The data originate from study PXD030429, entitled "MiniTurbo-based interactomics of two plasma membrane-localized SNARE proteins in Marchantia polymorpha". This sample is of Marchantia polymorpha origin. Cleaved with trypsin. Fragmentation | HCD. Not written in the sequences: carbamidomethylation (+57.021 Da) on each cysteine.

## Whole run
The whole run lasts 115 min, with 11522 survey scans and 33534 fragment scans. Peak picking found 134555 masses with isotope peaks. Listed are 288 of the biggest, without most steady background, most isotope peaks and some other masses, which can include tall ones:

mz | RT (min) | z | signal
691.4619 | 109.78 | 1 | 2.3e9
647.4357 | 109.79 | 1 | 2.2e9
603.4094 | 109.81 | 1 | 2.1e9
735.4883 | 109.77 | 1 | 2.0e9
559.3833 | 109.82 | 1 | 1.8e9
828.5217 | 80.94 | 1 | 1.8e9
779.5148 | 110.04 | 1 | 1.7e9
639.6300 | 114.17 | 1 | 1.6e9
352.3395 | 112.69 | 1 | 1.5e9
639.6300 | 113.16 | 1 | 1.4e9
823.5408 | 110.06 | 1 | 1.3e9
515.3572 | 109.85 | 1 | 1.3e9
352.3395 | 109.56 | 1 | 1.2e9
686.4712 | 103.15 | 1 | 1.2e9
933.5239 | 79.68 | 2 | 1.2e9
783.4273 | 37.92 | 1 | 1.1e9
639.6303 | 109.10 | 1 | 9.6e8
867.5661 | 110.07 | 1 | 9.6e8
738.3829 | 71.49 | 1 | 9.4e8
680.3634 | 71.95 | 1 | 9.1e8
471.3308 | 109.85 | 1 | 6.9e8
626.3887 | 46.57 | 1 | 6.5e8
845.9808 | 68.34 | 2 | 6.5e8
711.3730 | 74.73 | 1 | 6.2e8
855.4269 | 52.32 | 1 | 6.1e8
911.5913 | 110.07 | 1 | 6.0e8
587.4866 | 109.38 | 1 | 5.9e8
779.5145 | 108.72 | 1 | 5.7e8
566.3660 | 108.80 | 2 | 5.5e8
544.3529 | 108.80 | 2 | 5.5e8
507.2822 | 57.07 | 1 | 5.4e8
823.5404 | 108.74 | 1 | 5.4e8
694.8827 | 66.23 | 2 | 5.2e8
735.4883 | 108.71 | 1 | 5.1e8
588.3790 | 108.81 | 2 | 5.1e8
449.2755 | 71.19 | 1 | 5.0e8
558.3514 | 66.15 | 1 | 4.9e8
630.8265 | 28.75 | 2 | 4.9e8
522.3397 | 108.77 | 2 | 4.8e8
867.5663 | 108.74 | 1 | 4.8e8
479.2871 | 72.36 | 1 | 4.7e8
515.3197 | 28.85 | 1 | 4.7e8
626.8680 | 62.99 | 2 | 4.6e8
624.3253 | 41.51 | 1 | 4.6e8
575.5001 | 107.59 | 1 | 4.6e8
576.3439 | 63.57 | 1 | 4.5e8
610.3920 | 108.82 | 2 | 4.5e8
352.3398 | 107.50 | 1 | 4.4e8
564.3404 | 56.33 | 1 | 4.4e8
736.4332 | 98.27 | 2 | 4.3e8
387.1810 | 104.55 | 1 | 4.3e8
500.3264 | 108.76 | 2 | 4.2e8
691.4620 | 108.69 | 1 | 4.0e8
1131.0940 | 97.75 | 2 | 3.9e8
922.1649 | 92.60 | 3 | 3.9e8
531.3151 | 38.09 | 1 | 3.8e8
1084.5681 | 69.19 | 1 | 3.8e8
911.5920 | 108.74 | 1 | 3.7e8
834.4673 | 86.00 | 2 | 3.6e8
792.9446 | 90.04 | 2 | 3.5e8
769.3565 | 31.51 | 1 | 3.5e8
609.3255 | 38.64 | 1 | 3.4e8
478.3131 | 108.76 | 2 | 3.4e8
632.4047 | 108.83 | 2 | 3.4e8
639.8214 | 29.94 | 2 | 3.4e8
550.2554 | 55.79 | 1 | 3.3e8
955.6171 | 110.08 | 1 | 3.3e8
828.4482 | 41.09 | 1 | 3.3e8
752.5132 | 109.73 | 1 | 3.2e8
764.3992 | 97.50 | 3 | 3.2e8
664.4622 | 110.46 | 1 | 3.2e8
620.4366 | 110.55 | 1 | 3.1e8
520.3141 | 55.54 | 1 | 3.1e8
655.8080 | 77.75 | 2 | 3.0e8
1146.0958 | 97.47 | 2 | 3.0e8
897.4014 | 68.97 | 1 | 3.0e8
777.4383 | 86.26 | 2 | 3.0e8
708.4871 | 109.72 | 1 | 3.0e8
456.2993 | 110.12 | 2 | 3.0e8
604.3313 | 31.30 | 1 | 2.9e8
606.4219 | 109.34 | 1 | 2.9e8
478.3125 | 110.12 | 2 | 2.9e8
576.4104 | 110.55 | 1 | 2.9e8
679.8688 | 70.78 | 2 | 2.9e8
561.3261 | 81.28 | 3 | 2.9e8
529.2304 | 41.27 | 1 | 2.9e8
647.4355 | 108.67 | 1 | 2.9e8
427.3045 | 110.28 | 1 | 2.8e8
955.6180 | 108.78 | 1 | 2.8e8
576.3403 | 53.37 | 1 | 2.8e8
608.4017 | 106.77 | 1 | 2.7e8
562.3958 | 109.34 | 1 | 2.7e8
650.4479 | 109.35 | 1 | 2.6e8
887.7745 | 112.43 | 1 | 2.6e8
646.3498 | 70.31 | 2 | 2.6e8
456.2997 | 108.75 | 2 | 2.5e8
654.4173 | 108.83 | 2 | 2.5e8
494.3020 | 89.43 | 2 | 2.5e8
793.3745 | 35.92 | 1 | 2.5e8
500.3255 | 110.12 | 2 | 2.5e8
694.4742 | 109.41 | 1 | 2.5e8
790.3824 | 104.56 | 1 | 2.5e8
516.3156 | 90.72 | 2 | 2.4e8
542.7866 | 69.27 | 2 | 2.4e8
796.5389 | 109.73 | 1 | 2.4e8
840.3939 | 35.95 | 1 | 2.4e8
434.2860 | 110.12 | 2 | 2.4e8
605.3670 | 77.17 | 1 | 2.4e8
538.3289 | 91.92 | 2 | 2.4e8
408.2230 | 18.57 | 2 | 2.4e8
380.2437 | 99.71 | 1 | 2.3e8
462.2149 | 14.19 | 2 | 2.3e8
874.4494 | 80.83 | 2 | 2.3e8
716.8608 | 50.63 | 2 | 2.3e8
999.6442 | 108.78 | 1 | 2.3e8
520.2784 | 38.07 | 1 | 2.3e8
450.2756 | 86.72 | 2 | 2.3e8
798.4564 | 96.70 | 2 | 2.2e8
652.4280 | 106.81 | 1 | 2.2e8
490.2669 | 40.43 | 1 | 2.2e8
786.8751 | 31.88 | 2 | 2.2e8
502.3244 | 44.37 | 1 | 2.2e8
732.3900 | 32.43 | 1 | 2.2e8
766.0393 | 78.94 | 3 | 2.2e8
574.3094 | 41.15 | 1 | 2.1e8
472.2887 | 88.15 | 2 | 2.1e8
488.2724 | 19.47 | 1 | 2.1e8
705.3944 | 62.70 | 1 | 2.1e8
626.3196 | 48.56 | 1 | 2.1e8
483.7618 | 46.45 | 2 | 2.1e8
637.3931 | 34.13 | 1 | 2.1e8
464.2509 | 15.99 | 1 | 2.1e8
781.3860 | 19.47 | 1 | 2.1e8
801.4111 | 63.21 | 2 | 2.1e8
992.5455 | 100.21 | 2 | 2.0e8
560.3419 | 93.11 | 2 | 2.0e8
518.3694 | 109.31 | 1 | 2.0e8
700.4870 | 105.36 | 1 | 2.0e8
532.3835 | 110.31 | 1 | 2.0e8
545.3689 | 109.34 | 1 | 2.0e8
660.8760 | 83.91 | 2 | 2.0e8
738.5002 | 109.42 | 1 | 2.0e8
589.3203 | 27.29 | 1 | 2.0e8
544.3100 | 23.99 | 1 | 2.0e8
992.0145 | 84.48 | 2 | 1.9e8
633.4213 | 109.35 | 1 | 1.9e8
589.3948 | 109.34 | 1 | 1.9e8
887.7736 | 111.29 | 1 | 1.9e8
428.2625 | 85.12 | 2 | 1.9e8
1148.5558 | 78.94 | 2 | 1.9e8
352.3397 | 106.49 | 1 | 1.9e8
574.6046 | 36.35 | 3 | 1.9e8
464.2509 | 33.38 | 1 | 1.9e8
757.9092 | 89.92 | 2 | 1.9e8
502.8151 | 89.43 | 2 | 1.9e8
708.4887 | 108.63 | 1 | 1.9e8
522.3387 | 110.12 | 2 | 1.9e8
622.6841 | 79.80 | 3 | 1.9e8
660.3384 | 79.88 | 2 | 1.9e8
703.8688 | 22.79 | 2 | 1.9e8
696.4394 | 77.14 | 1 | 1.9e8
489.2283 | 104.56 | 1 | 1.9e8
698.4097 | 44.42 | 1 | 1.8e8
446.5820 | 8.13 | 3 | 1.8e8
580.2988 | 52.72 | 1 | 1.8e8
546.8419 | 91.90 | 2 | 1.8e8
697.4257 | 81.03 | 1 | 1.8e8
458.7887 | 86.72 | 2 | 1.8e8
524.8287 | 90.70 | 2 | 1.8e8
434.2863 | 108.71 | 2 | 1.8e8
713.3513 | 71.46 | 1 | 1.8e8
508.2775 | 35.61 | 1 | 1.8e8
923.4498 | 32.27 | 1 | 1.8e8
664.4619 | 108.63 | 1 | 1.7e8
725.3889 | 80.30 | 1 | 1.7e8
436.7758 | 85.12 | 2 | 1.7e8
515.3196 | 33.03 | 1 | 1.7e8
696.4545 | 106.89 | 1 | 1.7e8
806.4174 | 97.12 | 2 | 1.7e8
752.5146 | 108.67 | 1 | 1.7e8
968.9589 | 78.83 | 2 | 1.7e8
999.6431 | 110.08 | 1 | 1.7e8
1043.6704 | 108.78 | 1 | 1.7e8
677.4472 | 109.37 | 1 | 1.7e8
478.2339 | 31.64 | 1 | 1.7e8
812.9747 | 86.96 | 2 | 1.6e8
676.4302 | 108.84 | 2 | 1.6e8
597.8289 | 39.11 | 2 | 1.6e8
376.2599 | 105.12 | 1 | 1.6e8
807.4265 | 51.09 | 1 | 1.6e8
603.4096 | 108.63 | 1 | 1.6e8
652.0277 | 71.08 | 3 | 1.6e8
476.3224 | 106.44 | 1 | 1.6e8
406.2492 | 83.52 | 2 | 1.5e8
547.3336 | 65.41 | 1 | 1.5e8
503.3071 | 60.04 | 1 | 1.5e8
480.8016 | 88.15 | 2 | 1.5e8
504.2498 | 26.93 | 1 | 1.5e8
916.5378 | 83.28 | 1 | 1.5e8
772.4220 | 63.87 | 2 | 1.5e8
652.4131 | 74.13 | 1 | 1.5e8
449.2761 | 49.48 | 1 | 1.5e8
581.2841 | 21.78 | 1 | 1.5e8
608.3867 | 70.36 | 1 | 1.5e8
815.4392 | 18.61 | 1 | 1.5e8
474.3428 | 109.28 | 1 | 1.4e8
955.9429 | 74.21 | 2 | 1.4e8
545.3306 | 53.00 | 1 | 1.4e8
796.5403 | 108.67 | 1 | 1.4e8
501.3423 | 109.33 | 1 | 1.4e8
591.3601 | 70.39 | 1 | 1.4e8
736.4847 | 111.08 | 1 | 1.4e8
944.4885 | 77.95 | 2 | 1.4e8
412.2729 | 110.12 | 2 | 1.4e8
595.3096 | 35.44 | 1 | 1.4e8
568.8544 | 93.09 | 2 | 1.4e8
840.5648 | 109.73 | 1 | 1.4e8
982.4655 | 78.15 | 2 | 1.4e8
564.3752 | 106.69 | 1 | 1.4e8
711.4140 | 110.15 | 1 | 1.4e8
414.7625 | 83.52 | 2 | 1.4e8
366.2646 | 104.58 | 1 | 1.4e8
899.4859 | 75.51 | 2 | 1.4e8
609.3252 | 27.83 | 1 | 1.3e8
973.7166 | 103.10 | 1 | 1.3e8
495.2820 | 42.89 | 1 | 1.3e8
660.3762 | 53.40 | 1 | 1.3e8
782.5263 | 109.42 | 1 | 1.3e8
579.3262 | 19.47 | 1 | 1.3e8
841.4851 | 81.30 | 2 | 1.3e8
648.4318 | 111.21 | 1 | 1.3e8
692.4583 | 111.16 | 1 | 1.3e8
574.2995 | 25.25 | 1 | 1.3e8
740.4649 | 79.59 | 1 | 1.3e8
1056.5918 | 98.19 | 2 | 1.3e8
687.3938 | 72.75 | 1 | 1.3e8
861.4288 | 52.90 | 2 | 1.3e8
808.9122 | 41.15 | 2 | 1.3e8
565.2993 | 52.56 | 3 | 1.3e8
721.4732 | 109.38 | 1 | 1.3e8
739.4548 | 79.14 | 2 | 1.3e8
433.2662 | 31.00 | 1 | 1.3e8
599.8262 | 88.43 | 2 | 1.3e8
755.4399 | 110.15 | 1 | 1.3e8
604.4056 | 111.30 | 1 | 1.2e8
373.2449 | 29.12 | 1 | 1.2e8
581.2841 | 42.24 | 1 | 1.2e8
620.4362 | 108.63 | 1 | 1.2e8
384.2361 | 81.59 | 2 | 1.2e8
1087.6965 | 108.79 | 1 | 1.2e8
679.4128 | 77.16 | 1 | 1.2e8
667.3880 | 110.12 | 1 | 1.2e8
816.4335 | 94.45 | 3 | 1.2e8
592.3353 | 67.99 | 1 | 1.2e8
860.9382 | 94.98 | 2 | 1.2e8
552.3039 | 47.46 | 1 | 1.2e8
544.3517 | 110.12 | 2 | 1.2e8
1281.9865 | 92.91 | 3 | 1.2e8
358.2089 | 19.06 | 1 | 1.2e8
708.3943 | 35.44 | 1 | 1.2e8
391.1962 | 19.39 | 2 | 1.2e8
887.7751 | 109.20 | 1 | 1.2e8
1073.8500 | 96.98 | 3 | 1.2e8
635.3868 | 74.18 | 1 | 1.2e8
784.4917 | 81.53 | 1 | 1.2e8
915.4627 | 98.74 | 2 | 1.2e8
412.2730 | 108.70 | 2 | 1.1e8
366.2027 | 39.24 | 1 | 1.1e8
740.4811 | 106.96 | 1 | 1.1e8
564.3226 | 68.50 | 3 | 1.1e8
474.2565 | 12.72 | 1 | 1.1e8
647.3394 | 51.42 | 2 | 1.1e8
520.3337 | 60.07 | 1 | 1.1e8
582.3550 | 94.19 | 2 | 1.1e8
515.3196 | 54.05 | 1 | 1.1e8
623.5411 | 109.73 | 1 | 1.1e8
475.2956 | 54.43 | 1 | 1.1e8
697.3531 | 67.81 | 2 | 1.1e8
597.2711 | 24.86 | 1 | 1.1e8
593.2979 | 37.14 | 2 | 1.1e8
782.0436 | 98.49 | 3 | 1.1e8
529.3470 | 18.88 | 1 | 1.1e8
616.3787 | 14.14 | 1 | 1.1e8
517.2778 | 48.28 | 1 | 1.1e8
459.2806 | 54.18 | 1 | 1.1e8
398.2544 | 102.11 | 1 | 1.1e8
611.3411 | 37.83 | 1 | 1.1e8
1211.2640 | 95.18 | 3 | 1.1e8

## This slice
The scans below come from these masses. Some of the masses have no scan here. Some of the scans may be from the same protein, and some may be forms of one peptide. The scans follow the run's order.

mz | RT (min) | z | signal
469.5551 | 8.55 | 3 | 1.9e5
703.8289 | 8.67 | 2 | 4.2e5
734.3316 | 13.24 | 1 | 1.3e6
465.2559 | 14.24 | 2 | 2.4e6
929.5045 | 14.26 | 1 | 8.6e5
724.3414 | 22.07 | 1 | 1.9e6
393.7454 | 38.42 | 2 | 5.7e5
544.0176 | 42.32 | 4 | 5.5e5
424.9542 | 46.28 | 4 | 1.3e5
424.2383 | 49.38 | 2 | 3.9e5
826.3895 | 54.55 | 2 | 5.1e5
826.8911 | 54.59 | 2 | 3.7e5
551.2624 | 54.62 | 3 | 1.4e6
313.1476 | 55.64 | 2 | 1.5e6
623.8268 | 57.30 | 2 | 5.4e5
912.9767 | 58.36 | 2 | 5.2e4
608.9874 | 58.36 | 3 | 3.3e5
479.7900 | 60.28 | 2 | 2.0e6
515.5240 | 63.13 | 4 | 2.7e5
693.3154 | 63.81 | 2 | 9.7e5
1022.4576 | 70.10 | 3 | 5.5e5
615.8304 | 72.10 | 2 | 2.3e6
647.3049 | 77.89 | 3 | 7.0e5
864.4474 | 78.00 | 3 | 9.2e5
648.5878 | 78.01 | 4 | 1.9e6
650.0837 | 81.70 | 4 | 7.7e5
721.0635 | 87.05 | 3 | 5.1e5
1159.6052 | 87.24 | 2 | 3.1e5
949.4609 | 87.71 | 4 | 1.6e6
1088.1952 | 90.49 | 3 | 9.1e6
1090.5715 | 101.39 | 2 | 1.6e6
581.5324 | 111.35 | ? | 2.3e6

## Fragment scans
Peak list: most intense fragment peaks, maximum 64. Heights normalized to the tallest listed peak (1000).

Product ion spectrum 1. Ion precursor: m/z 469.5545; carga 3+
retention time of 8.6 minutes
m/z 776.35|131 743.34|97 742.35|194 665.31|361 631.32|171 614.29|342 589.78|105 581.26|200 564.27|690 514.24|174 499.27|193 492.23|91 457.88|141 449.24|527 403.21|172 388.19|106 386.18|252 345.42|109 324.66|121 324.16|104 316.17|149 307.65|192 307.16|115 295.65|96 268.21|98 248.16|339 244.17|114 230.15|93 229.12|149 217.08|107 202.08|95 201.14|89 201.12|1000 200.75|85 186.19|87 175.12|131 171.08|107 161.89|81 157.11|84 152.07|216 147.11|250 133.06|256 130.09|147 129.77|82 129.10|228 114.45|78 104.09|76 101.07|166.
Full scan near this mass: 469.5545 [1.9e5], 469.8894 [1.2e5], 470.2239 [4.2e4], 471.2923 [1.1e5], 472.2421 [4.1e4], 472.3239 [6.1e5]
Peak annotations: 147.11 y1 | 248.16 y2 | 449.24 y4 | 564.27 y5 | 665.31 y6 | 589.78 y10++ | 229.12 b2 | 499.27 b4 | 614.29 b5 | 307.65 b5++ | 742.35 b6 | 129.10 y1-H2O | 130.09 y1-NH3 | 230.15 y2-H2O | 324.16 y6-H2O++ | 776.35 y7-NH3 | 388.19 y7-H2O++ | 581.26 y10-NH3++ | 514.24 b9-H2O++ | 201.12 a2 | 202.08 int SN | 217.08 int TD | 386.18 int RND | 101.07 Q immonium
Ranked matches:
1. DLRNDQTDSNTK: almost certain
From: Uncharacterized protein (AXG93_4012s1350, A0A176VJV6)

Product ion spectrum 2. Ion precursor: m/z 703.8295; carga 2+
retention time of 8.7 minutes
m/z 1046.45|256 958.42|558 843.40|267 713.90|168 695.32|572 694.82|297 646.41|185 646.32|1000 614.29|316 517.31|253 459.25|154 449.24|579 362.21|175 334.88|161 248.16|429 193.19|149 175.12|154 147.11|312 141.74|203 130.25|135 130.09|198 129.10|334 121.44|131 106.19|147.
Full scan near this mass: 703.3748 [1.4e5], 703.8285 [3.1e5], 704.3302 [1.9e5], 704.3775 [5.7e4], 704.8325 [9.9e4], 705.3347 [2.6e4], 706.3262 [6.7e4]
Same neutral mass as scan 1, at another charge and at about the same time. Recurring here: that scan's b5, y1, y2 and y4.
Peak annotations: 147.11 y1 | 248.16 y2 | 362.21 y3 | 449.24 y4 | 646.32 y11++ | 614.29 b5 | 843.40 b7 | 958.42 b8 | 129.10 y1-H2O | 130.09 y1-NH3 | 695.32 parent-NH3++
Ranked matches:
1. DLRNDQTDSNTK: almost certain
From: Uncharacterized protein (AXG93_4012s1350, A0A176VJV6)

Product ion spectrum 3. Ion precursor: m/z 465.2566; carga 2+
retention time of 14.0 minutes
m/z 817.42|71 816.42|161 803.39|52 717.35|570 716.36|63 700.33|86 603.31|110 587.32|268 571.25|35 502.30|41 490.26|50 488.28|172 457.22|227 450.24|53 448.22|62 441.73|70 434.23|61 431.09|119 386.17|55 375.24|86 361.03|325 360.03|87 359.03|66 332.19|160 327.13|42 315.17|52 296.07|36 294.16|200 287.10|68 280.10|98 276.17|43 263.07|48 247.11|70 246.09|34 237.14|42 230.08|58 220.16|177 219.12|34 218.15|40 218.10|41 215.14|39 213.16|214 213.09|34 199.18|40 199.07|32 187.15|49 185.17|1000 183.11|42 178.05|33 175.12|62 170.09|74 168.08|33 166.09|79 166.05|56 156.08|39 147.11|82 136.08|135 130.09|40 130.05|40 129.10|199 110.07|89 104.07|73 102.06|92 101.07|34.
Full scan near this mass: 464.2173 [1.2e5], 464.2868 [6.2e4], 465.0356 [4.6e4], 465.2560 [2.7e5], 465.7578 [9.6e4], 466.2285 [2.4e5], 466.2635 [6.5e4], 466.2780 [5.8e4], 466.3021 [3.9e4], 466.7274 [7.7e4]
Peak annotations: 147.11 y1 | 218.15 y2 | 332.19 y3 | 488.28 y5 | 603.31 y6 | 717.35 y7 | 816.42 y8 | 213.16 b2 | 129.10 y1-H2O | 130.09 y1-NH3 | 315.17 y3-NH3 | 700.33 y7-NH3 | 185.17 a2 | 287.10 int NDG | 386.17 int VNDG
Ranked matches:
1. IVNDGVNAK: almost certain
From: Uncharacterized protein (AXG93_2278s1020, A0A176WGK7)
Further peaks fit a co-eluting peptide: QSEPDVTR/2 at m/z 466.23, with 175.12 y1 | 276.17 y2 | 375.24 y3 | 490.26 y4 | 587.32 y5 | 716.36 y6 | 803.39 y7

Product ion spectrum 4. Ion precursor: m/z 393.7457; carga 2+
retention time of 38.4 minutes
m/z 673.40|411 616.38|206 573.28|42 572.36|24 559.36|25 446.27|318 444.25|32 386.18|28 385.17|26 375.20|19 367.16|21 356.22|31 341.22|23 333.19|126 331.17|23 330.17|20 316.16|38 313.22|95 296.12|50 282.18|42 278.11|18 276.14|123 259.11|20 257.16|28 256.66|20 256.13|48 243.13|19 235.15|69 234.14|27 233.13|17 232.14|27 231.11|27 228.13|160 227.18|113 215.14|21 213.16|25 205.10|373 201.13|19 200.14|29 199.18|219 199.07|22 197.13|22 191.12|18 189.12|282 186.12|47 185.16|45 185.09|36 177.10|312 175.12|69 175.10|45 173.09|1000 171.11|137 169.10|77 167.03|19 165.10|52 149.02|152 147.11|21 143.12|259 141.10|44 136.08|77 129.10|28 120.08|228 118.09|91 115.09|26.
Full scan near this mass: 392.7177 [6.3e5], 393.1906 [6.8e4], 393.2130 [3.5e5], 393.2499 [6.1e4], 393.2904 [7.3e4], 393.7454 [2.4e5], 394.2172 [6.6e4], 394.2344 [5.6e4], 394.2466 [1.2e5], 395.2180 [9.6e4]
Peak annotations: 175.12 y1 | 232.14 y2 | 333.19 y3 | 446.27 y4 | 559.36 y5 | 616.38 y6 | 673.40 y7 | 171.11 b2 | 228.13 b3 | 341.22 b4 | 316.16 y3-NH3 | 143.12 a2 | 200.14 a3 | 313.22 a4
Ranked matches:
1. LGGIITGR: almost certain
From: Uncharacterized protein (AXG93_4012s1350, A0A176VJV6)

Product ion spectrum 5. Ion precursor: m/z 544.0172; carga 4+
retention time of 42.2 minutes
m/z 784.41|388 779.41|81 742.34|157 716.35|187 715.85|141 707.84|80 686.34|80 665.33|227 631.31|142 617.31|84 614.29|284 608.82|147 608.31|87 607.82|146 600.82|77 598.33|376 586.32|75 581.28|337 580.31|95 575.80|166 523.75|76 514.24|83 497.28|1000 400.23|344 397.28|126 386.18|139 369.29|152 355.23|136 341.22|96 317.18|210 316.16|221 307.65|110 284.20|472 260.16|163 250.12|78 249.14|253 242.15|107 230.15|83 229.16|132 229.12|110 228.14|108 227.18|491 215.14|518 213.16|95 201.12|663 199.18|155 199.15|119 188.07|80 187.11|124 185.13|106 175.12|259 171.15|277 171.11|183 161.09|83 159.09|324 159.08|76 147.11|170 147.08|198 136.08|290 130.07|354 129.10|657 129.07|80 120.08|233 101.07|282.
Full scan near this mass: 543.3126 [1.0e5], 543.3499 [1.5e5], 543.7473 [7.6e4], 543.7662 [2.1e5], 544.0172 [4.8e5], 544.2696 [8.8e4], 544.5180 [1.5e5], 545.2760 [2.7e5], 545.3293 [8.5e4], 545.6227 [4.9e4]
Peak annotations: 175.12 y1 | 400.23 y3 | 497.28 y4 | 249.14 y4++ | 598.33 y5 | 784.41 y6 | 607.82 y10++ | 665.33 y11++ | 715.85 y12++ | 686.34 y17+++ | 229.12 b2 | 614.29 b5 | 307.65 b5++ | 742.34 b6 | 580.31 y5-H2O | 201.12 a2 | 386.18 int RND | 514.24 int RNDQ | 101.07 Q immonium | 159.09 W immonium | 716.35 y12++ iso1
Ranked matches:
1. DLRNDQTDSNTKWTPPQR picked at isotope +1: almost certain
From: Uncharacterized protein (AXG93_4012s1350, A0A176VJV6)

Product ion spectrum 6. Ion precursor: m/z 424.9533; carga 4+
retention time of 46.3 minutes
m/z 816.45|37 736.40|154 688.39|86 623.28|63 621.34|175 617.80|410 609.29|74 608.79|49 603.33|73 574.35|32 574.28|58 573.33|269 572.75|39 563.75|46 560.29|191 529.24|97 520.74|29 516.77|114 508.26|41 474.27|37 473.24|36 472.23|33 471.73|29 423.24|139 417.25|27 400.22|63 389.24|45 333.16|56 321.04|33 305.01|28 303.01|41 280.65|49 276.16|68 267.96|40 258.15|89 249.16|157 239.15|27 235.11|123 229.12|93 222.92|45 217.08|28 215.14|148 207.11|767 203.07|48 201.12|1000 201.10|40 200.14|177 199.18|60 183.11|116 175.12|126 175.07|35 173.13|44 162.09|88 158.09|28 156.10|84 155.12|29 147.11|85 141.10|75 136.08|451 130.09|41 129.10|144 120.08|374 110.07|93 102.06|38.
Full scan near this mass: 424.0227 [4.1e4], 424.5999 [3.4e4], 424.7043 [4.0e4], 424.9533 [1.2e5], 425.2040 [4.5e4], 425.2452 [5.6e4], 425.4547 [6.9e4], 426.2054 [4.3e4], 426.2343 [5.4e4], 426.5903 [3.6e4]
Peak annotations: 175.12 y1 | 276.16 y2 | 423.24 y3 | 560.29 y4 | 280.65 y4++ | 688.39 y5 | 816.45 y6 | 473.24 y7++ | 516.77 y8++ | 574.28 y9++ | 617.80 y10++ | 229.12 b2 | 158.09 y1-NH3 | 400.22 y6-NH3++ | 508.26 y8-NH3++ | 608.79 y10-H2O++ | 609.29 y10-NH3++ | 201.12 a2 | 175.07 int SD-CO | 203.07 int SD | 207.11 int SF-CO | 217.08 int SE | 235.11 int SF | 102.06 E immonium | 110.07 H immonium | 120.08 F immonium
Ranked matches:
1. DISFSDSEQKHFTR: almost certain
From: Uncharacterized protein (AXG93_4012s1350, A0A176VJV6)

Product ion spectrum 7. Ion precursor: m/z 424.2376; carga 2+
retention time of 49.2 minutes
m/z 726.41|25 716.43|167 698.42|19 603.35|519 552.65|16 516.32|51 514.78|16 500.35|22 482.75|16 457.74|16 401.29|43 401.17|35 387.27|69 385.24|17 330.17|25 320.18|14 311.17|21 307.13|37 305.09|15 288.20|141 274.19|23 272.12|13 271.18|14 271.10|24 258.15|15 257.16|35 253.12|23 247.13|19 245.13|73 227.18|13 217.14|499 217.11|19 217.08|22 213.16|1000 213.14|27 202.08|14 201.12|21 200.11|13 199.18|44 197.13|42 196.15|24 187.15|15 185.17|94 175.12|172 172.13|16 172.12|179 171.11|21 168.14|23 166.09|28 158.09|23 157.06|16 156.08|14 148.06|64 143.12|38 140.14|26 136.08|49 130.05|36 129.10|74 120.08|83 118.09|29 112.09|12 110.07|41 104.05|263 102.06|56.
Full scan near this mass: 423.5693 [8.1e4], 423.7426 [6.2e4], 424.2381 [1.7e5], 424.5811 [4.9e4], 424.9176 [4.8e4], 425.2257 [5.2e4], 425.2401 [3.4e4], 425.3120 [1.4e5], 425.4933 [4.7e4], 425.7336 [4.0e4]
Peak annotations: 175.12 y1 | 274.19 y2 | 387.27 y3 | 516.32 y4 | 603.35 y5 | 716.43 y6 | 245.13 b2 | 158.09 y1-NH3 | 257.16 y2-NH3 | 698.42 y6-H2O | 217.14 a2 | 185.17 int LV-CO | 201.12 int LS | 213.16 int LV | 217.08 int SE | 330.17 int LSE | 102.06 E immonium | 104.05 M immonium | 112.09 R-NH3 immonium
Ranked matches:
1. MLSELVR: almost certain
From: CobW C-terminal domain-containing protein (AXG93_620s1220, A0A176VT33)

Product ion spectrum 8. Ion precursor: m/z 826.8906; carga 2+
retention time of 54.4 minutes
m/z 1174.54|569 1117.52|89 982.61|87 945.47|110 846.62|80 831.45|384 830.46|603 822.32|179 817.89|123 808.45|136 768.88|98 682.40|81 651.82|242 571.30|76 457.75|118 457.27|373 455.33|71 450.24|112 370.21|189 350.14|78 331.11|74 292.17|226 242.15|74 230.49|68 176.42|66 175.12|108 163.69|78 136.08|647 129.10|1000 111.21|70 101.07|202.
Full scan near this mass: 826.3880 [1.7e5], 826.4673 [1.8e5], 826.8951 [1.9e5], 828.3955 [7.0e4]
Peak annotations: 175.12 y1 | 830.46 y7 | 945.47 y8 | 1117.52 y10 | 1174.54 y11 | 651.82 y12++ | 768.88 y14++ | 350.14 b3 | 822.32 b8 | 817.89 parent-NH3++ | 292.17 int YK | 136.08 Y immonium
Ranked matches:
1. DAYKGGDDPFLNSPR picked at isotope +1: almost certain
From: Uncharacterized protein (AXG93_4012s1350, A0A176VJV6)

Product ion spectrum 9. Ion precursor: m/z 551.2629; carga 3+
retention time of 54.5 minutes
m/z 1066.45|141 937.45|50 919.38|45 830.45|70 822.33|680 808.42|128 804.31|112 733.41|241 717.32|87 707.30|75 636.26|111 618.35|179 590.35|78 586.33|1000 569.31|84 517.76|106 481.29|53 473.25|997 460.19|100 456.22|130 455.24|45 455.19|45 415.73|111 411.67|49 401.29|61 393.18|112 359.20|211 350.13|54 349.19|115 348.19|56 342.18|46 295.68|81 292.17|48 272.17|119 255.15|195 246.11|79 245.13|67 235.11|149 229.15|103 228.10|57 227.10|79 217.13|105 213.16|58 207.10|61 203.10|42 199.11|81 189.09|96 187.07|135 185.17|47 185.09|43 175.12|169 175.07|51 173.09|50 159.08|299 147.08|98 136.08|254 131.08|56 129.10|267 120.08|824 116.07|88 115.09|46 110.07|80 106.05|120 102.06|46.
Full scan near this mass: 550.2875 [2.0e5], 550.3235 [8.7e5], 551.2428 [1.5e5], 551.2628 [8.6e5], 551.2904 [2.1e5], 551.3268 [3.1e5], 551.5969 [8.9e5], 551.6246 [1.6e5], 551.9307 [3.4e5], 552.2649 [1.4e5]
Peak annotations: 175.12 y1 | 272.17 y2 | 359.20 y3 | 473.25 y4 | 586.33 y5 | 733.41 y6 | 830.45 y7 | 415.73 y7++ | 187.07 b2 | 350.13 b3 | 707.30 b7 | 822.33 b8 | 411.67 b8++ | 919.38 b9 | 460.19 b9++ | 1066.45 b10 | 255.15 y2-NH3 | 342.18 y3-NH3 | 455.24 y4-H2O | 456.22 y4-NH3 | 569.31 y5-NH3 | 804.31 b8-H2O | 159.08 a2 | 185.09 int SP | 217.13 int PF-CO | 235.11 int AY | 245.13 int PF | 292.17 int YK | 120.08 F immonium | 136.08 Y immonium
Ranked matches:
1. DAYKGGDDPFLNSPR: almost certain
From: Uncharacterized protein (AXG93_4012s1350, A0A176VJV6)

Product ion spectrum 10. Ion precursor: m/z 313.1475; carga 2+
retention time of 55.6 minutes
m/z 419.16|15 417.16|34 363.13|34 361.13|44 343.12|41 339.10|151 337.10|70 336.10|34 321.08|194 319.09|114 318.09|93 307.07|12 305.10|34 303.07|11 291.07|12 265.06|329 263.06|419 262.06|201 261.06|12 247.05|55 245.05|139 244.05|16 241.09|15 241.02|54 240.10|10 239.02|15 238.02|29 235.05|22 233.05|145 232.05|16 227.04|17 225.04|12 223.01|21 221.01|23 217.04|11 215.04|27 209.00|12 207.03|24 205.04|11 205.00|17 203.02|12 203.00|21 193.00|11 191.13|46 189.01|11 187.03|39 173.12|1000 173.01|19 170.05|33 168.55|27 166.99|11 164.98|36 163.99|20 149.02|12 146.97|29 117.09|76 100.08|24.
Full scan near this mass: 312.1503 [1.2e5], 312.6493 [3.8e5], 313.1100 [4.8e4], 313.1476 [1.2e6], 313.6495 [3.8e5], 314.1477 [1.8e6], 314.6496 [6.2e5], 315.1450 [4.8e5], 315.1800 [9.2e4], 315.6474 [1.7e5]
Peak annotations: -
Ranked matches: no reliable match

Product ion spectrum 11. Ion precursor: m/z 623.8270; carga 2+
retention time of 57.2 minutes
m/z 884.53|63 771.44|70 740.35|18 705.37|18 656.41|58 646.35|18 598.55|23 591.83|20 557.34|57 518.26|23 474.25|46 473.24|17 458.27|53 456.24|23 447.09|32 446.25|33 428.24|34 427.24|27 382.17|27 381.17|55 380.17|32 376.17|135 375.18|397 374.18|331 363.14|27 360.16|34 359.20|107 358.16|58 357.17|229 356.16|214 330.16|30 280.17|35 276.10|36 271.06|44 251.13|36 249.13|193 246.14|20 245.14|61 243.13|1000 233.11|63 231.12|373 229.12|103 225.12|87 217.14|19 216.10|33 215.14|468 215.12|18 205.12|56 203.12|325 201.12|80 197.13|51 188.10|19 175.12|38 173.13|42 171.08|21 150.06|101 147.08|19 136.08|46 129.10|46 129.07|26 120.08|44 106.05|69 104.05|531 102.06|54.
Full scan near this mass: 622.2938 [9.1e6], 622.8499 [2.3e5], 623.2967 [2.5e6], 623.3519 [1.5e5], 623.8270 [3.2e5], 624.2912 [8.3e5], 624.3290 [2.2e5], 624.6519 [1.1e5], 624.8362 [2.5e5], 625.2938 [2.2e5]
Peak annotations: 175.12 y1 | 359.20 y3 | 458.27 y4 | 557.34 y5 | 656.41 y6 | 771.44 y7 | 884.53 y8 | 216.10 b2 | 363.14 b3 | 188.10 a2 | 591.83 parent-CH4SO++ | 104.05 M immonium
Ranked matches:
1. NTM(+15.99)LDVVVPSR: almost certain
From: Uncharacterized protein (AXG93_4012s1350, A0A176VJV6)

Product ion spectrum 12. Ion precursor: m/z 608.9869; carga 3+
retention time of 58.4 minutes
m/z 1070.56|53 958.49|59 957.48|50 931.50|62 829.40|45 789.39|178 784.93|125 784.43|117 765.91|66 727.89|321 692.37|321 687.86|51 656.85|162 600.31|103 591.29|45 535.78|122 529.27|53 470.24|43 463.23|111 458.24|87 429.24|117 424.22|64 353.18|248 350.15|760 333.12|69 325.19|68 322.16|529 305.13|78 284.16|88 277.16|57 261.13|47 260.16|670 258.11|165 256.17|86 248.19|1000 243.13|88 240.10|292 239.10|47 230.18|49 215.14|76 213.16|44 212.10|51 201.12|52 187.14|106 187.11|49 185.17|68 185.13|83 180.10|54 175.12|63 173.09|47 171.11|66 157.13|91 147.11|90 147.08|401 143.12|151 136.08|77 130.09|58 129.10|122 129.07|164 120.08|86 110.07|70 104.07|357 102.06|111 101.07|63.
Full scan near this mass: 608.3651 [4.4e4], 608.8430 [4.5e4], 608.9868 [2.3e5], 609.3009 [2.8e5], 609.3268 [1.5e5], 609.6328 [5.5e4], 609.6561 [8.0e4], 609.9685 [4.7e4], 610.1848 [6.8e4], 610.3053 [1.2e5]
Peak annotations: 147.11 y1 | 957.48 y8 | 1070.56 y9 | 535.78 y9++ | 600.31 y10++ | 656.85 y11++ | 692.37 y12++ | 727.89 y13++ | 784.43 y14++ | 258.11 b2 | 129.10 y1-H2O | 130.09 y1-NH3 | 470.24 y8-H2O++ | 591.29 y10-H2O++ | 240.10 b2-H2O | 353.18 b3-H2O | 424.22 b4-H2O | 102.06 a1 | 256.17 int LAA | 101.07 Q immonium | 784.93 y14++ iso1
Ranked matches:
1. EQLAALELQDREPGQK: almost certain
From: Uncharacterized protein (AXG93_2278s1020, A0A176WGK7)

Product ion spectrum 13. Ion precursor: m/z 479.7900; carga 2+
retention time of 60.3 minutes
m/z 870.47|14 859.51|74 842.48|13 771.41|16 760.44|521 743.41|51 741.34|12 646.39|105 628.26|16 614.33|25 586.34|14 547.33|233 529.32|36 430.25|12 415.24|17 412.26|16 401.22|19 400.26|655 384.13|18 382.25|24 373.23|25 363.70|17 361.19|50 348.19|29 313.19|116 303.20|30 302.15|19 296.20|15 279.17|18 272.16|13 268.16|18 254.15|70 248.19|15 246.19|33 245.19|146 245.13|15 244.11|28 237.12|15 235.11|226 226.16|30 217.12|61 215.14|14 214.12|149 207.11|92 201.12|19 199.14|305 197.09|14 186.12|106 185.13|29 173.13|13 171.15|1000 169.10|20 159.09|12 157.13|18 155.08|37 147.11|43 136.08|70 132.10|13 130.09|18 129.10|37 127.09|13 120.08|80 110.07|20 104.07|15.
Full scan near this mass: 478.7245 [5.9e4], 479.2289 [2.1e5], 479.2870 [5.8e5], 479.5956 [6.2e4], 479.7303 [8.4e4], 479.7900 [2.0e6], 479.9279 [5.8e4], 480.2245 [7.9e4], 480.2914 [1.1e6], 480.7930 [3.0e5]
Peak annotations: 147.11 y1 | 303.20 y3 | 400.26 y4 | 547.33 y5 | 646.39 y6 | 760.44 y7 | 859.51 y8 | 199.14 b2 | 313.19 b3 | 412.26 b4 | 129.10 y1-H2O | 130.09 y1-NH3 | 382.25 y4-H2O | 743.41 y7-NH3 | 842.48 y8-NH3 | 171.15 a2 | 127.09 int PG-CO | 155.08 int PG | 186.12 int VN-CO | 214.12 int VN | 245.13 int FP | 254.15 int PGV | 302.15 int FPG | 361.19 int NVF | 401.22 int VFPG | 120.08 F immonium
Ranked matches:
1. VVNVFPGVK: almost certain
From: Uncharacterized protein (AXG93_4012s1350, A0A176VJV6)

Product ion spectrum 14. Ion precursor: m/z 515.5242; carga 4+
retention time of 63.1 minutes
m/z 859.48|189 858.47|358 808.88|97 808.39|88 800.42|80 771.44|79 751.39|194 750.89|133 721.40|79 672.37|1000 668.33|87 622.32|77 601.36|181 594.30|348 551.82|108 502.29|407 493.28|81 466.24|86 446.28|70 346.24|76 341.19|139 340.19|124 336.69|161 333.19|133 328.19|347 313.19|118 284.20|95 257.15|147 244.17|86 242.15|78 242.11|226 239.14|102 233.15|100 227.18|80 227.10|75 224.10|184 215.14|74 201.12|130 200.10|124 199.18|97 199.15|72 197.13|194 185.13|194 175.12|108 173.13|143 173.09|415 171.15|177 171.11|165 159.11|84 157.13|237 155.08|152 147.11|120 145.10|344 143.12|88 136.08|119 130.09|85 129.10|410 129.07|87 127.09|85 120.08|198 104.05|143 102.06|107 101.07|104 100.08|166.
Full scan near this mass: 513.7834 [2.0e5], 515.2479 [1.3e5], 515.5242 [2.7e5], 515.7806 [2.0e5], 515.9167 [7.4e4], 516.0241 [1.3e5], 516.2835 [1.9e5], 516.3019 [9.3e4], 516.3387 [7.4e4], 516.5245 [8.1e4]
Peak annotations: 175.12 y1 | 466.24 y3 | 594.30 y5 | 750.89 y14++ | 800.42 y15++ | 171.11 b2 | 242.15 b3 | 313.19 b4 | 143.12 a2 | 101.07 Q immonium | 102.06 E immonium | 120.08 F immonium | 136.08 Y immonium | 751.39 y14++ iso1
Ranked matches:
1. LGAAFVGLGKHEDAVGAYQR: highly likely
From: STI1 domain-containing protein (AXG93_2953s1090, A0A176WLB3)

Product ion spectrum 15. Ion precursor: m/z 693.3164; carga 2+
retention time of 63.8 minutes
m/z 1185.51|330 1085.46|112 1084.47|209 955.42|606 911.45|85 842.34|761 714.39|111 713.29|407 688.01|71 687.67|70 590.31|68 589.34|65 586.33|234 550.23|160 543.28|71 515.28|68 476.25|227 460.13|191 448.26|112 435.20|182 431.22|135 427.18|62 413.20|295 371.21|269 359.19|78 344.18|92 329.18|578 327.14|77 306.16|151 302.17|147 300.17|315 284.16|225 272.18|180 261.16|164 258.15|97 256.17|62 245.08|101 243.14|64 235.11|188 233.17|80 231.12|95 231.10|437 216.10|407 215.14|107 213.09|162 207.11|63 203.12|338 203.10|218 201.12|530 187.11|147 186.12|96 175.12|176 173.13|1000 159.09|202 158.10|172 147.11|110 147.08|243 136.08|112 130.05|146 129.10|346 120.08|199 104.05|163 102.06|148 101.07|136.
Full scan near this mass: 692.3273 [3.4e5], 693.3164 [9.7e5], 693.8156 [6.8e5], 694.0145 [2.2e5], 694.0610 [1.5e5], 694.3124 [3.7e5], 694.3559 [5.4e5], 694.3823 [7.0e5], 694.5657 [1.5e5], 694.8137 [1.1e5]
Peak annotations: 175.12 y1 | 306.16 y2 | 435.20 y3 | 550.23 y4 | 713.29 y5 | 842.34 y6 | 955.42 y7 | 1084.47 y8 | 1185.51 y9 | 201.12 b2 | 302.17 b3 | 284.16 b3-H2O | 413.20 b4-H2O | 173.13 a2 | 203.10 int TE-CO | 213.09 int TE-H2O | 215.14 int LT | 231.10 int TE | 243.14 int EI | 245.08 int DE | 344.18 int LTE | 102.06 E immonium | 104.05 M immonium | 136.08 Y immonium
Ranked matches:
1. SLTEIEYDEMR: almost certain
From: Uncharacterized protein (AXG93_4012s1350, A0A176VJV6)

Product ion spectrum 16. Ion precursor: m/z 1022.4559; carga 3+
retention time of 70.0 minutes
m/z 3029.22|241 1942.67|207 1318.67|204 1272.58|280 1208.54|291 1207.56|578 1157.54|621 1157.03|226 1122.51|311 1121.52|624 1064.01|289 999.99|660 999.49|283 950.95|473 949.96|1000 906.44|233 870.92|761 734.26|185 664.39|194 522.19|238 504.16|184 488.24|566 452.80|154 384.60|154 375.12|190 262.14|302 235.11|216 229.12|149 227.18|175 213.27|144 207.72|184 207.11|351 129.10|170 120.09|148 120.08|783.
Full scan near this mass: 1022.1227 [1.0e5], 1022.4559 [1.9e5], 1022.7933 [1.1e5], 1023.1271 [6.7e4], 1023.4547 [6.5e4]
Peak annotations: 262.14 y2 | 488.24 y4 | 870.92 y16++ | 906.44 y17++ | 949.96 y18++ | 999.49 y19++ | 1064.01 y20++ | 1121.52 y21++ | 1157.03 y22++ | 1207.56 y23++ | 235.11 b2 | 522.19 b5 | 129.10 y1-H2O | 504.16 b5-H2O | 734.26 b7-H2O | 207.11 a2 | 120.08 F immonium | 999.99 y19++ iso1
Ranked matches:
1. FSDGDETADEVSAPLANVREEGESAPEDK picked at isotope +1: highly likely
From: Uncharacterized protein (AXG93_4012s1350, A0A176VJV6)

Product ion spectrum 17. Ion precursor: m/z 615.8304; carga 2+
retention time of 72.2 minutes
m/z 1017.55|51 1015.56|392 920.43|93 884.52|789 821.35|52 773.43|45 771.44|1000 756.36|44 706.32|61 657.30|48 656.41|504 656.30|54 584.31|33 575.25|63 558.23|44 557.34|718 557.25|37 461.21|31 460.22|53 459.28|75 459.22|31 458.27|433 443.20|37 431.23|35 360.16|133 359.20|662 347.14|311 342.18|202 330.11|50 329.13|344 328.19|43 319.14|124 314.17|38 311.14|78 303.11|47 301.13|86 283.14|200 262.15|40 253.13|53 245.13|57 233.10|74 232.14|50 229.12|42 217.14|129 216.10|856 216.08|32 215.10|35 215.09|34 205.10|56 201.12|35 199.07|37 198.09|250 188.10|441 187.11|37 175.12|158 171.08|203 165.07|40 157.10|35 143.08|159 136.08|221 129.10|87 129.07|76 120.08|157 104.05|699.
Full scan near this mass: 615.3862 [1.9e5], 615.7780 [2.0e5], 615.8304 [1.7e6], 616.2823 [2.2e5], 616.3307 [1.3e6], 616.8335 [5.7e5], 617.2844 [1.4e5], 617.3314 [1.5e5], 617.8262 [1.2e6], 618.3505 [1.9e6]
Compared with scan 11, the neutral mass is about 15.99 Da lighter. The peaks in common include that scan's b2, y1, y3, y4, y5, y6, y7 and y8. Shifted by that mass: that scan's b3 to 347.14.
Peak annotations: 175.12 y1 | 262.15 y2 | 359.20 y3 | 458.27 y4 | 557.34 y5 | 656.41 y6 | 771.44 y7 | 884.52 y8 | 1015.56 y9 | 216.10 b2 | 347.14 b3 | 460.22 b4 | 575.25 b5 | 342.18 y3-NH3 | 198.09 b2-H2O | 199.07 b2-NH3 | 329.13 b3-H2O | 330.11 b3-NH3 | 443.20 b4-NH3 | 558.23 b5-NH3 | 656.30 b6-H2O | 657.30 b6-NH3 | 756.36 b7-NH3 | 188.10 a2 | 319.14 a3 | 187.11 int DV-CO | 201.12 int LD-CO | 205.10 int TM-CO | 215.09 int TM-H2O | 215.10 int DV | 217.14 int ML-CO | 229.12 int LD | 233.10 int TM | 245.13 int ML | 314.17 int DVV | 328.19 int LDV | 360.16 int MLD | 104.05 M immonium
Ranked matches:
1. NTMLDVVVPSR: almost certain
From: Uncharacterized protein (AXG93_4012s1350, A0A176VJV6)

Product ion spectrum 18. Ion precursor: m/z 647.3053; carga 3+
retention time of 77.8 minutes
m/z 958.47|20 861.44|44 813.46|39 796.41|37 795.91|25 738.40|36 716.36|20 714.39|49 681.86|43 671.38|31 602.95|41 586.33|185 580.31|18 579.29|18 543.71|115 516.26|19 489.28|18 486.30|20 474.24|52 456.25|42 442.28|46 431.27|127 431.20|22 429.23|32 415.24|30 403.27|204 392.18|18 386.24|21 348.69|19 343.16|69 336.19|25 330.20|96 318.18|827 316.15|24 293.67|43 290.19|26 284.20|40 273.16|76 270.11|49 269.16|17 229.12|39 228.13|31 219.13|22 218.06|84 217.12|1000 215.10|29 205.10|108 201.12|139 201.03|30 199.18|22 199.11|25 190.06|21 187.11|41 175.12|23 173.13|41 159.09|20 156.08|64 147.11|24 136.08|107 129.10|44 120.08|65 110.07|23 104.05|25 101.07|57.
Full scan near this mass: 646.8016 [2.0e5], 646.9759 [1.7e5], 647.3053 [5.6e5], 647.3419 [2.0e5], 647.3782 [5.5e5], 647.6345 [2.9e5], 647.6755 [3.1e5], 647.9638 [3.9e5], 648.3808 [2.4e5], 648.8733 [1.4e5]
Peak annotations: 175.12 y1 | 486.30 y4 | 716.36 y6 | 681.86 y12++ | 738.40 y13++ | 795.91 y14++ | 861.44 y15++ | 218.06 b2 | 190.06 a2 | 104.05 M immonium | 120.08 F immonium
Ranked matches:
1. GCMDLGFSINKDDLTPR picked at isotope +1: highly likely
From: Uncharacterized protein (AXG93_4012s1350, A0A176VJV6)

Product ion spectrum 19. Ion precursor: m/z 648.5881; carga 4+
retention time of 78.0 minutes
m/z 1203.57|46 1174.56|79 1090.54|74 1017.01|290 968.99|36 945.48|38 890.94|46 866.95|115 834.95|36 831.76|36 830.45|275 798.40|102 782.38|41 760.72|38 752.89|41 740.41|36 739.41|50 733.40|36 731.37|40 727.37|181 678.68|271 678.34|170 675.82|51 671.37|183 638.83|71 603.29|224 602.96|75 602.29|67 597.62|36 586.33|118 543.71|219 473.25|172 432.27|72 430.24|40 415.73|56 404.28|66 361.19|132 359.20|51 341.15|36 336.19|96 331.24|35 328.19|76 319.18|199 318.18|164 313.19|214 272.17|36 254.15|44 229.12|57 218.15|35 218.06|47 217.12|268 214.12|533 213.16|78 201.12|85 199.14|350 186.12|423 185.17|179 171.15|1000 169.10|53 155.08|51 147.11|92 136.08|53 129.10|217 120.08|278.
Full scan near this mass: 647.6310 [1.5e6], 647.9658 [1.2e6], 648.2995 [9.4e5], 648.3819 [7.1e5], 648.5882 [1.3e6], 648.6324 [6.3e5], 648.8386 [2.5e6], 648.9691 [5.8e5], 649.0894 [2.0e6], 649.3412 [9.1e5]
Relative to scan 9, the neutral mass is about 939.56 Da heavier. The peaks in common include that scan's y2, y3, y4, y5, y6, y7 and y7++.
Peak annotations: 272.17 y2 | 359.20 y3 | 473.25 y4 | 586.33 y5 | 733.40 y6 | 830.45 y7 | 415.73 y7++ | 945.48 y8 | 1174.56 y11 | 1017.01 y19++ | 678.34 y19+++ | 1090.54 y20++ | 727.37 y20+++ | 798.40 y22+++ | 199.14 b2 | 313.19 b3 | 171.15 a2 | 155.08 int PG | 186.12 int KG | 214.12 int VN | 254.15 int PGV | 361.19 int NVF | 120.08 F immonium | 136.08 Y immonium | 678.68 y19+++ iso1
Ranked matches:
1. VVNVFPGVKDAYKGGDDPFLNSPR: almost certain
From: Uncharacterized protein (AXG93_4012s1350, A0A176VJV6)

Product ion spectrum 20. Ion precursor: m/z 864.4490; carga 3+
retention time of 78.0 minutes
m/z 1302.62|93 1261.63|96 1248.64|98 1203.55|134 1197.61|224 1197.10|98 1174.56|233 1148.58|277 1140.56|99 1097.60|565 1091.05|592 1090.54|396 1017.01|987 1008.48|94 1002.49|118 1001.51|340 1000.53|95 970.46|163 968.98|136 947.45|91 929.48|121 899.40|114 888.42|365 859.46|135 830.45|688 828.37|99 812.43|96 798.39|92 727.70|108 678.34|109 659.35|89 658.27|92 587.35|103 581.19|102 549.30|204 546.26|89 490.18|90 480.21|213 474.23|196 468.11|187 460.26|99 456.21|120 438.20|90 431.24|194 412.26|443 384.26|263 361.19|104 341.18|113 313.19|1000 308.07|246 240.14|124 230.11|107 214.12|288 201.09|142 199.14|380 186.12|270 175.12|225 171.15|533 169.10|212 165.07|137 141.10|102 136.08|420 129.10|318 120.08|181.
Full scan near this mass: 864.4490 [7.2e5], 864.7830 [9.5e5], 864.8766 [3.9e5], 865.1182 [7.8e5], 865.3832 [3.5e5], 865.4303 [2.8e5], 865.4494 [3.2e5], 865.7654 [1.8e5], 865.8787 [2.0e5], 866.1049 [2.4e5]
Same neutral mass as scan 19, at another charge and at about the same time. Recurring here: that scan's b2, b3, y7, y11, y19++ and y20++.
Peak annotations: 175.12 y1 | 830.45 y7 | 1174.56 y11 | 1017.01 y19++ | 1090.54 y20++ | 1197.10 y22++ | 199.14 b2 | 313.19 b3 | 412.26 b4 | 171.15 a2 | 384.26 a4 | 186.12 int KG | 214.12 int VN | 361.19 int NVF | 460.26 int VNVF | 120.08 F immonium | 136.08 Y immonium | 1091.05 y20++ iso1
Ranked matches:
1. VVNVFPGVKDAYKGGDDPFLNSPR: highly likely
From: Uncharacterized protein (AXG93_4012s1350, A0A176VJV6)
Further peaks fit a co-eluting peptide: M(+15.99)CCLFINDLDAGAGR/2 at m/z 864.88, with 308.07 b2 | 431.24 y5 | 468.11 b3 | 546.26 y6 | 581.19 b4 | 659.35 y7 | 888.42 y9 | 1001.51 y10 | 1148.58 y11

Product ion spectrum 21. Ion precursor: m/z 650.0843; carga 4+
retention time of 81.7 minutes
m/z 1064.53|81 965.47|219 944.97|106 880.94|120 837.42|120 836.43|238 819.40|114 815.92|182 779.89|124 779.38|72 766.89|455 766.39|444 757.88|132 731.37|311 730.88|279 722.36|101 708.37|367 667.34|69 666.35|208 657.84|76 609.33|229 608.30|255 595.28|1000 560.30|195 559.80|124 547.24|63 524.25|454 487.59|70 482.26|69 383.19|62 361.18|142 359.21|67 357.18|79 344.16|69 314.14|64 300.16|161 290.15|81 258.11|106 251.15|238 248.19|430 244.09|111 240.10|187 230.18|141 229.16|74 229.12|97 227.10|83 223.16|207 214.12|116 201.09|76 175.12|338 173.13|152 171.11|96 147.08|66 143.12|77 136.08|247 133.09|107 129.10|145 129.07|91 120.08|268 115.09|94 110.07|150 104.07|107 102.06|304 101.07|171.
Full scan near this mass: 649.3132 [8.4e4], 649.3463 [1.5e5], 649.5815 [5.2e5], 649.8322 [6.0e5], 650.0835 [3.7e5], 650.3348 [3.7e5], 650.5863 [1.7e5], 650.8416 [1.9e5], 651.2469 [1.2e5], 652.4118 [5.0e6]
Peak annotations: 175.12 y1 | 290.15 y2 | 361.18 y3 | 524.25 y4 | 595.28 y5 | 708.37 y6 | 836.43 y7 | 965.47 y8 | 1064.53 y9 | 251.15 b2 | 608.30 b5 | 559.80 b10++ | 609.33 b11++ | 666.35 b12++ | 730.88 b13++ | 487.59 b13+++ | 766.39 b14++ | 815.92 b15++ | 344.16 y3-NH3 | 819.40 y7-NH3 | 779.89 y14-H2O++ | 657.84 b12-NH3++ | 722.36 b13-NH3++ | 757.88 b14-NH3++ | 223.16 a2 | 143.12 int AV-CO | 171.11 int AV | 201.09 int EA | 214.12 int VN | 227.10 int PE | 229.12 int EV | 240.10 int EQ-H2O | 244.09 int NE | 258.11 int EQ | 300.16 int EAV | 357.18 int VEQ | 383.19 int PEGV | 101.07 Q immonium | 102.06 E immonium | 110.07 H immonium | 136.08 Y immonium | 731.37 b13++ iso1 | 766.89 b14++ iso1
Ranked matches:
1. HIEEVKPEGVVNEAVEQIAYADR picked at isotope +2: almost certain
From: CobW C-terminal domain-containing protein (AXG93_620s1220, A0A176VT33)

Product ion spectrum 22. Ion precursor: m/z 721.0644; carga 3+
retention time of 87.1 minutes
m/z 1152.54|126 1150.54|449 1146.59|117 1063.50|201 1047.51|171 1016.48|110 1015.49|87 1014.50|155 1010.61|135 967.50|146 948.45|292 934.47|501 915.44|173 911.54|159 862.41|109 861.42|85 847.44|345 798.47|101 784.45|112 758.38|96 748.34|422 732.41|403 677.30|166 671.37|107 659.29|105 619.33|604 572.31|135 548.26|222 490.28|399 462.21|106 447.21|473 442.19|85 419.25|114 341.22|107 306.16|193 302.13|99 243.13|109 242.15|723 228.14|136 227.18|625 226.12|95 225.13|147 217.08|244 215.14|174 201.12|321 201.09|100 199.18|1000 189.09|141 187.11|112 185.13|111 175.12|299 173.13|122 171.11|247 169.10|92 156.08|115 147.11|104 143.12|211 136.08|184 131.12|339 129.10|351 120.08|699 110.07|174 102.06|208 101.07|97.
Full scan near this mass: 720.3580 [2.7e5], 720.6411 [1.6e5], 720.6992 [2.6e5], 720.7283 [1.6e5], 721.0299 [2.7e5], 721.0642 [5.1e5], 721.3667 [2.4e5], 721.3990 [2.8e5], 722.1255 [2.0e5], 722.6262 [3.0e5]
Peak annotations: 175.12 y1 | 306.16 y2 | 419.25 y3 | 490.28 y4 | 619.33 y5 | 732.41 y6 | 847.44 y7 | 934.47 y8 | 1150.54 y10 | 967.50 y17++ | 227.18 b2 | 798.47 b7 | 199.18 a2 | 341.22 int ILN | 102.06 E immonium
Ranked matches:
1. IILNKTDLVSESDIEALMR picked at isotope +1: highly likely
From: CobW C-terminal domain-containing protein (AXG93_620s1220, A0A176VT33)

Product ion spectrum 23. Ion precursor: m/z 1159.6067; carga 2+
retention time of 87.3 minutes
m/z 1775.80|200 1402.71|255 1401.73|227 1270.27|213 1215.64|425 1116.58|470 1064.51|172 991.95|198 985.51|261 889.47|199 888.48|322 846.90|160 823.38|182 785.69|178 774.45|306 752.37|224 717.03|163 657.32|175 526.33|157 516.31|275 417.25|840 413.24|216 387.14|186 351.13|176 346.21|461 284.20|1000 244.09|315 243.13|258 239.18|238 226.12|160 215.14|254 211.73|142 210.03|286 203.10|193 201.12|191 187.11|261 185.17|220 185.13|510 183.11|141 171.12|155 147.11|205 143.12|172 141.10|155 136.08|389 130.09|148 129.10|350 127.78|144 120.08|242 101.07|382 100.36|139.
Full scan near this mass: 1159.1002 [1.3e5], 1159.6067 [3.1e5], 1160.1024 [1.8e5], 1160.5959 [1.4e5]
Peak annotations: 147.11 y1 | 346.21 y3 | 417.25 y4 | 516.31 y5 | 888.48 y9 | 1116.58 y11 | 1215.64 y12 | 1401.73 y14 | 185.13 b2 | 284.20 b3 | 526.33 b5 | 129.10 y1-H2O | 130.09 y1-NH3 | 752.37 b7-NH3 | 183.11 int SL-H2O | 201.12 int SL | 215.14 int IE-CO | 243.13 int IE | 244.09 int EN | 413.24 int AVIE | 101.07 Q immonium | 120.08 F immonium
Ranked matches:
1. IAVIENEFGEVDIDGSLVAAQK picked at isotope +1: almost certain
From: CobW C-terminal domain-containing protein (AXG93_620s1220, A0A176VT33)

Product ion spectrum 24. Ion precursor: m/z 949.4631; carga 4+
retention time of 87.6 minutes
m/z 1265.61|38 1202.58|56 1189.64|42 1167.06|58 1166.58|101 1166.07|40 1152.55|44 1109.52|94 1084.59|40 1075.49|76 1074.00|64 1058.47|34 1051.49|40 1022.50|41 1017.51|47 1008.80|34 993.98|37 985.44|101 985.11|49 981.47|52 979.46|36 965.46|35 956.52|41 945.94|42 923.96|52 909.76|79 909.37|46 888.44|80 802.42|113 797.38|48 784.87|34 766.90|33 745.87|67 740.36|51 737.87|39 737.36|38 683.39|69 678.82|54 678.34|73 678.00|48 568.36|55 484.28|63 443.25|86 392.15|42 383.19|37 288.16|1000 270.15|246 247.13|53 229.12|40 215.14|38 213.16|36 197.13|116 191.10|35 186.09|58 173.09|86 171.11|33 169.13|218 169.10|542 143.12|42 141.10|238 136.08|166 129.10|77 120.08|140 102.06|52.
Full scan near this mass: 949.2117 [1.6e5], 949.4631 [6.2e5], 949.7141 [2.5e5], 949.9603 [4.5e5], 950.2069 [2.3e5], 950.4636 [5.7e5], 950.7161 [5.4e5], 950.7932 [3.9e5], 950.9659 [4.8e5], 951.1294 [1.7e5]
Peak annotations: -
Ranked matches: no peptide assigned

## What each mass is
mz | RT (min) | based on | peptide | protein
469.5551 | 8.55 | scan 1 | DLRNDQTDSNTK | Uncharacterized protein (A0A176VJV6)
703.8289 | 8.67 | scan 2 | DLRNDQTDSNTK | Uncharacterized protein (A0A176VJV6)
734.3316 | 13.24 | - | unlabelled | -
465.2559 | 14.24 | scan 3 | IVNDGVNAK | Uncharacterized protein (A0A176WGK7)
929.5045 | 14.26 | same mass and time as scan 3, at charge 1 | IVNDGVNAK | Uncharacterized protein (A0A176WGK7)
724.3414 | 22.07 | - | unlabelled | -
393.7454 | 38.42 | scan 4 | LGGIITGR | Uncharacterized protein (A0A176VJV6)
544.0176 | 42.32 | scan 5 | DLRNDQTDSNTKWTPPQR picked at isotope +1 | Uncharacterized protein (A0A176VJV6)
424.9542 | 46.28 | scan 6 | DISFSDSEQKHFTR | Uncharacterized protein (A0A176VJV6)
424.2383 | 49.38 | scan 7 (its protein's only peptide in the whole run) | MLSELVR | CobW C-terminal domain-containing protein (A0A176VT33) (rests on one peptide)
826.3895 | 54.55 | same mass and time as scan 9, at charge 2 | DAYKGGDDPFLNSPR | Uncharacterized protein (A0A176VJV6)
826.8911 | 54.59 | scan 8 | DAYKGGDDPFLNSPR picked at isotope +1 | Uncharacterized protein (A0A176VJV6)
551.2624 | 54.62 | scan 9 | DAYKGGDDPFLNSPR | Uncharacterized protein (A0A176VJV6)
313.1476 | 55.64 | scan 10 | unlabelled | -
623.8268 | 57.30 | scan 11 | NTM(+15.99)LDVVVPSR | Uncharacterized protein (A0A176VJV6)
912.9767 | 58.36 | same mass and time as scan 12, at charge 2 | EQLAALELQDREPGQK | Uncharacterized protein (A0A176WGK7)
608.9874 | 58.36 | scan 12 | EQLAALELQDREPGQK | Uncharacterized protein (A0A176WGK7)
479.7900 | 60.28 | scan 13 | VVNVFPGVK | Uncharacterized protein (A0A176VJV6)
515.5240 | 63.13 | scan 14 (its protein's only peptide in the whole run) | LGAAFVGLGKHEDAVGAYQR | STI1 domain-containing protein (A0A176WLB3) (rests on one peptide)
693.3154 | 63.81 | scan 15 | SLTEIEYDEMR | Uncharacterized protein (A0A176VJV6)
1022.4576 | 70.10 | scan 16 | FSDGDETADEVSAPLANVREEGESAPEDK picked at isotope +1 | Uncharacterized protein (A0A176VJV6)
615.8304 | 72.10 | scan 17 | NTMLDVVVPSR | Uncharacterized protein (A0A176VJV6)
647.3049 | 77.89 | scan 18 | GCMDLGFSINKDDLTPR picked at isotope +1 | Uncharacterized protein (A0A176VJV6)
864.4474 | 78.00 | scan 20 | VVNVFPGVKDAYKGGDDPFLNSPR | Uncharacterized protein (A0A176VJV6)
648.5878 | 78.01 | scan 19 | VVNVFPGVKDAYKGGDDPFLNSPR | Uncharacterized protein (A0A176VJV6)
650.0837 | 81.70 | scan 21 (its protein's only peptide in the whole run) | HIEEVKPEGVVNEAVEQIAYADR picked at isotope +2 | CobW C-terminal domain-containing protein (A0A176VT33) (rests on one peptide)
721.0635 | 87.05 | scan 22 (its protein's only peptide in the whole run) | IILNKTDLVSESDIEALMR picked at isotope +1 | CobW C-terminal domain-containing protein (A0A176VT33) (rests on one peptide)
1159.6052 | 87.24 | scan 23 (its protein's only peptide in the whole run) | IAVIENEFGEVDIDGSLVAAQK picked at isotope +1 | CobW C-terminal domain-containing protein (A0A176VT33) (rests on one peptide)
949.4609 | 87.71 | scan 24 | unlabelled | -
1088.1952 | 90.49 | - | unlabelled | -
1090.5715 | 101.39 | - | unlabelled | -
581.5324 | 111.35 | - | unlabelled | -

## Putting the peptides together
- Scans 1, 2, 4, 5, 6, 8, 9, 11, 13, 15, 16, 17, 18, 19 and 20: 11 peptides of Uncharacterized protein (AXG93_4012s1350, A0A176VJV6). These scans cover residues 200-213, 243-253, 255-283, 437-462 and 475-526 of its 577 residues.
- Scans 3 and 12: 2 peptides of Uncharacterized protein (AXG93_2278s1020, A0A176WGK7). These scans cover residues 99-114 and 554-562 of its 587 residues.
- Scans 7, 21, 22 and 23: 4 peptides of CobW C-terminal domain-containing protein (AXG93_620s1220, A0A176VT33). These scans cover residues 162-183, 208-214 and 267-308 of its 504 residues.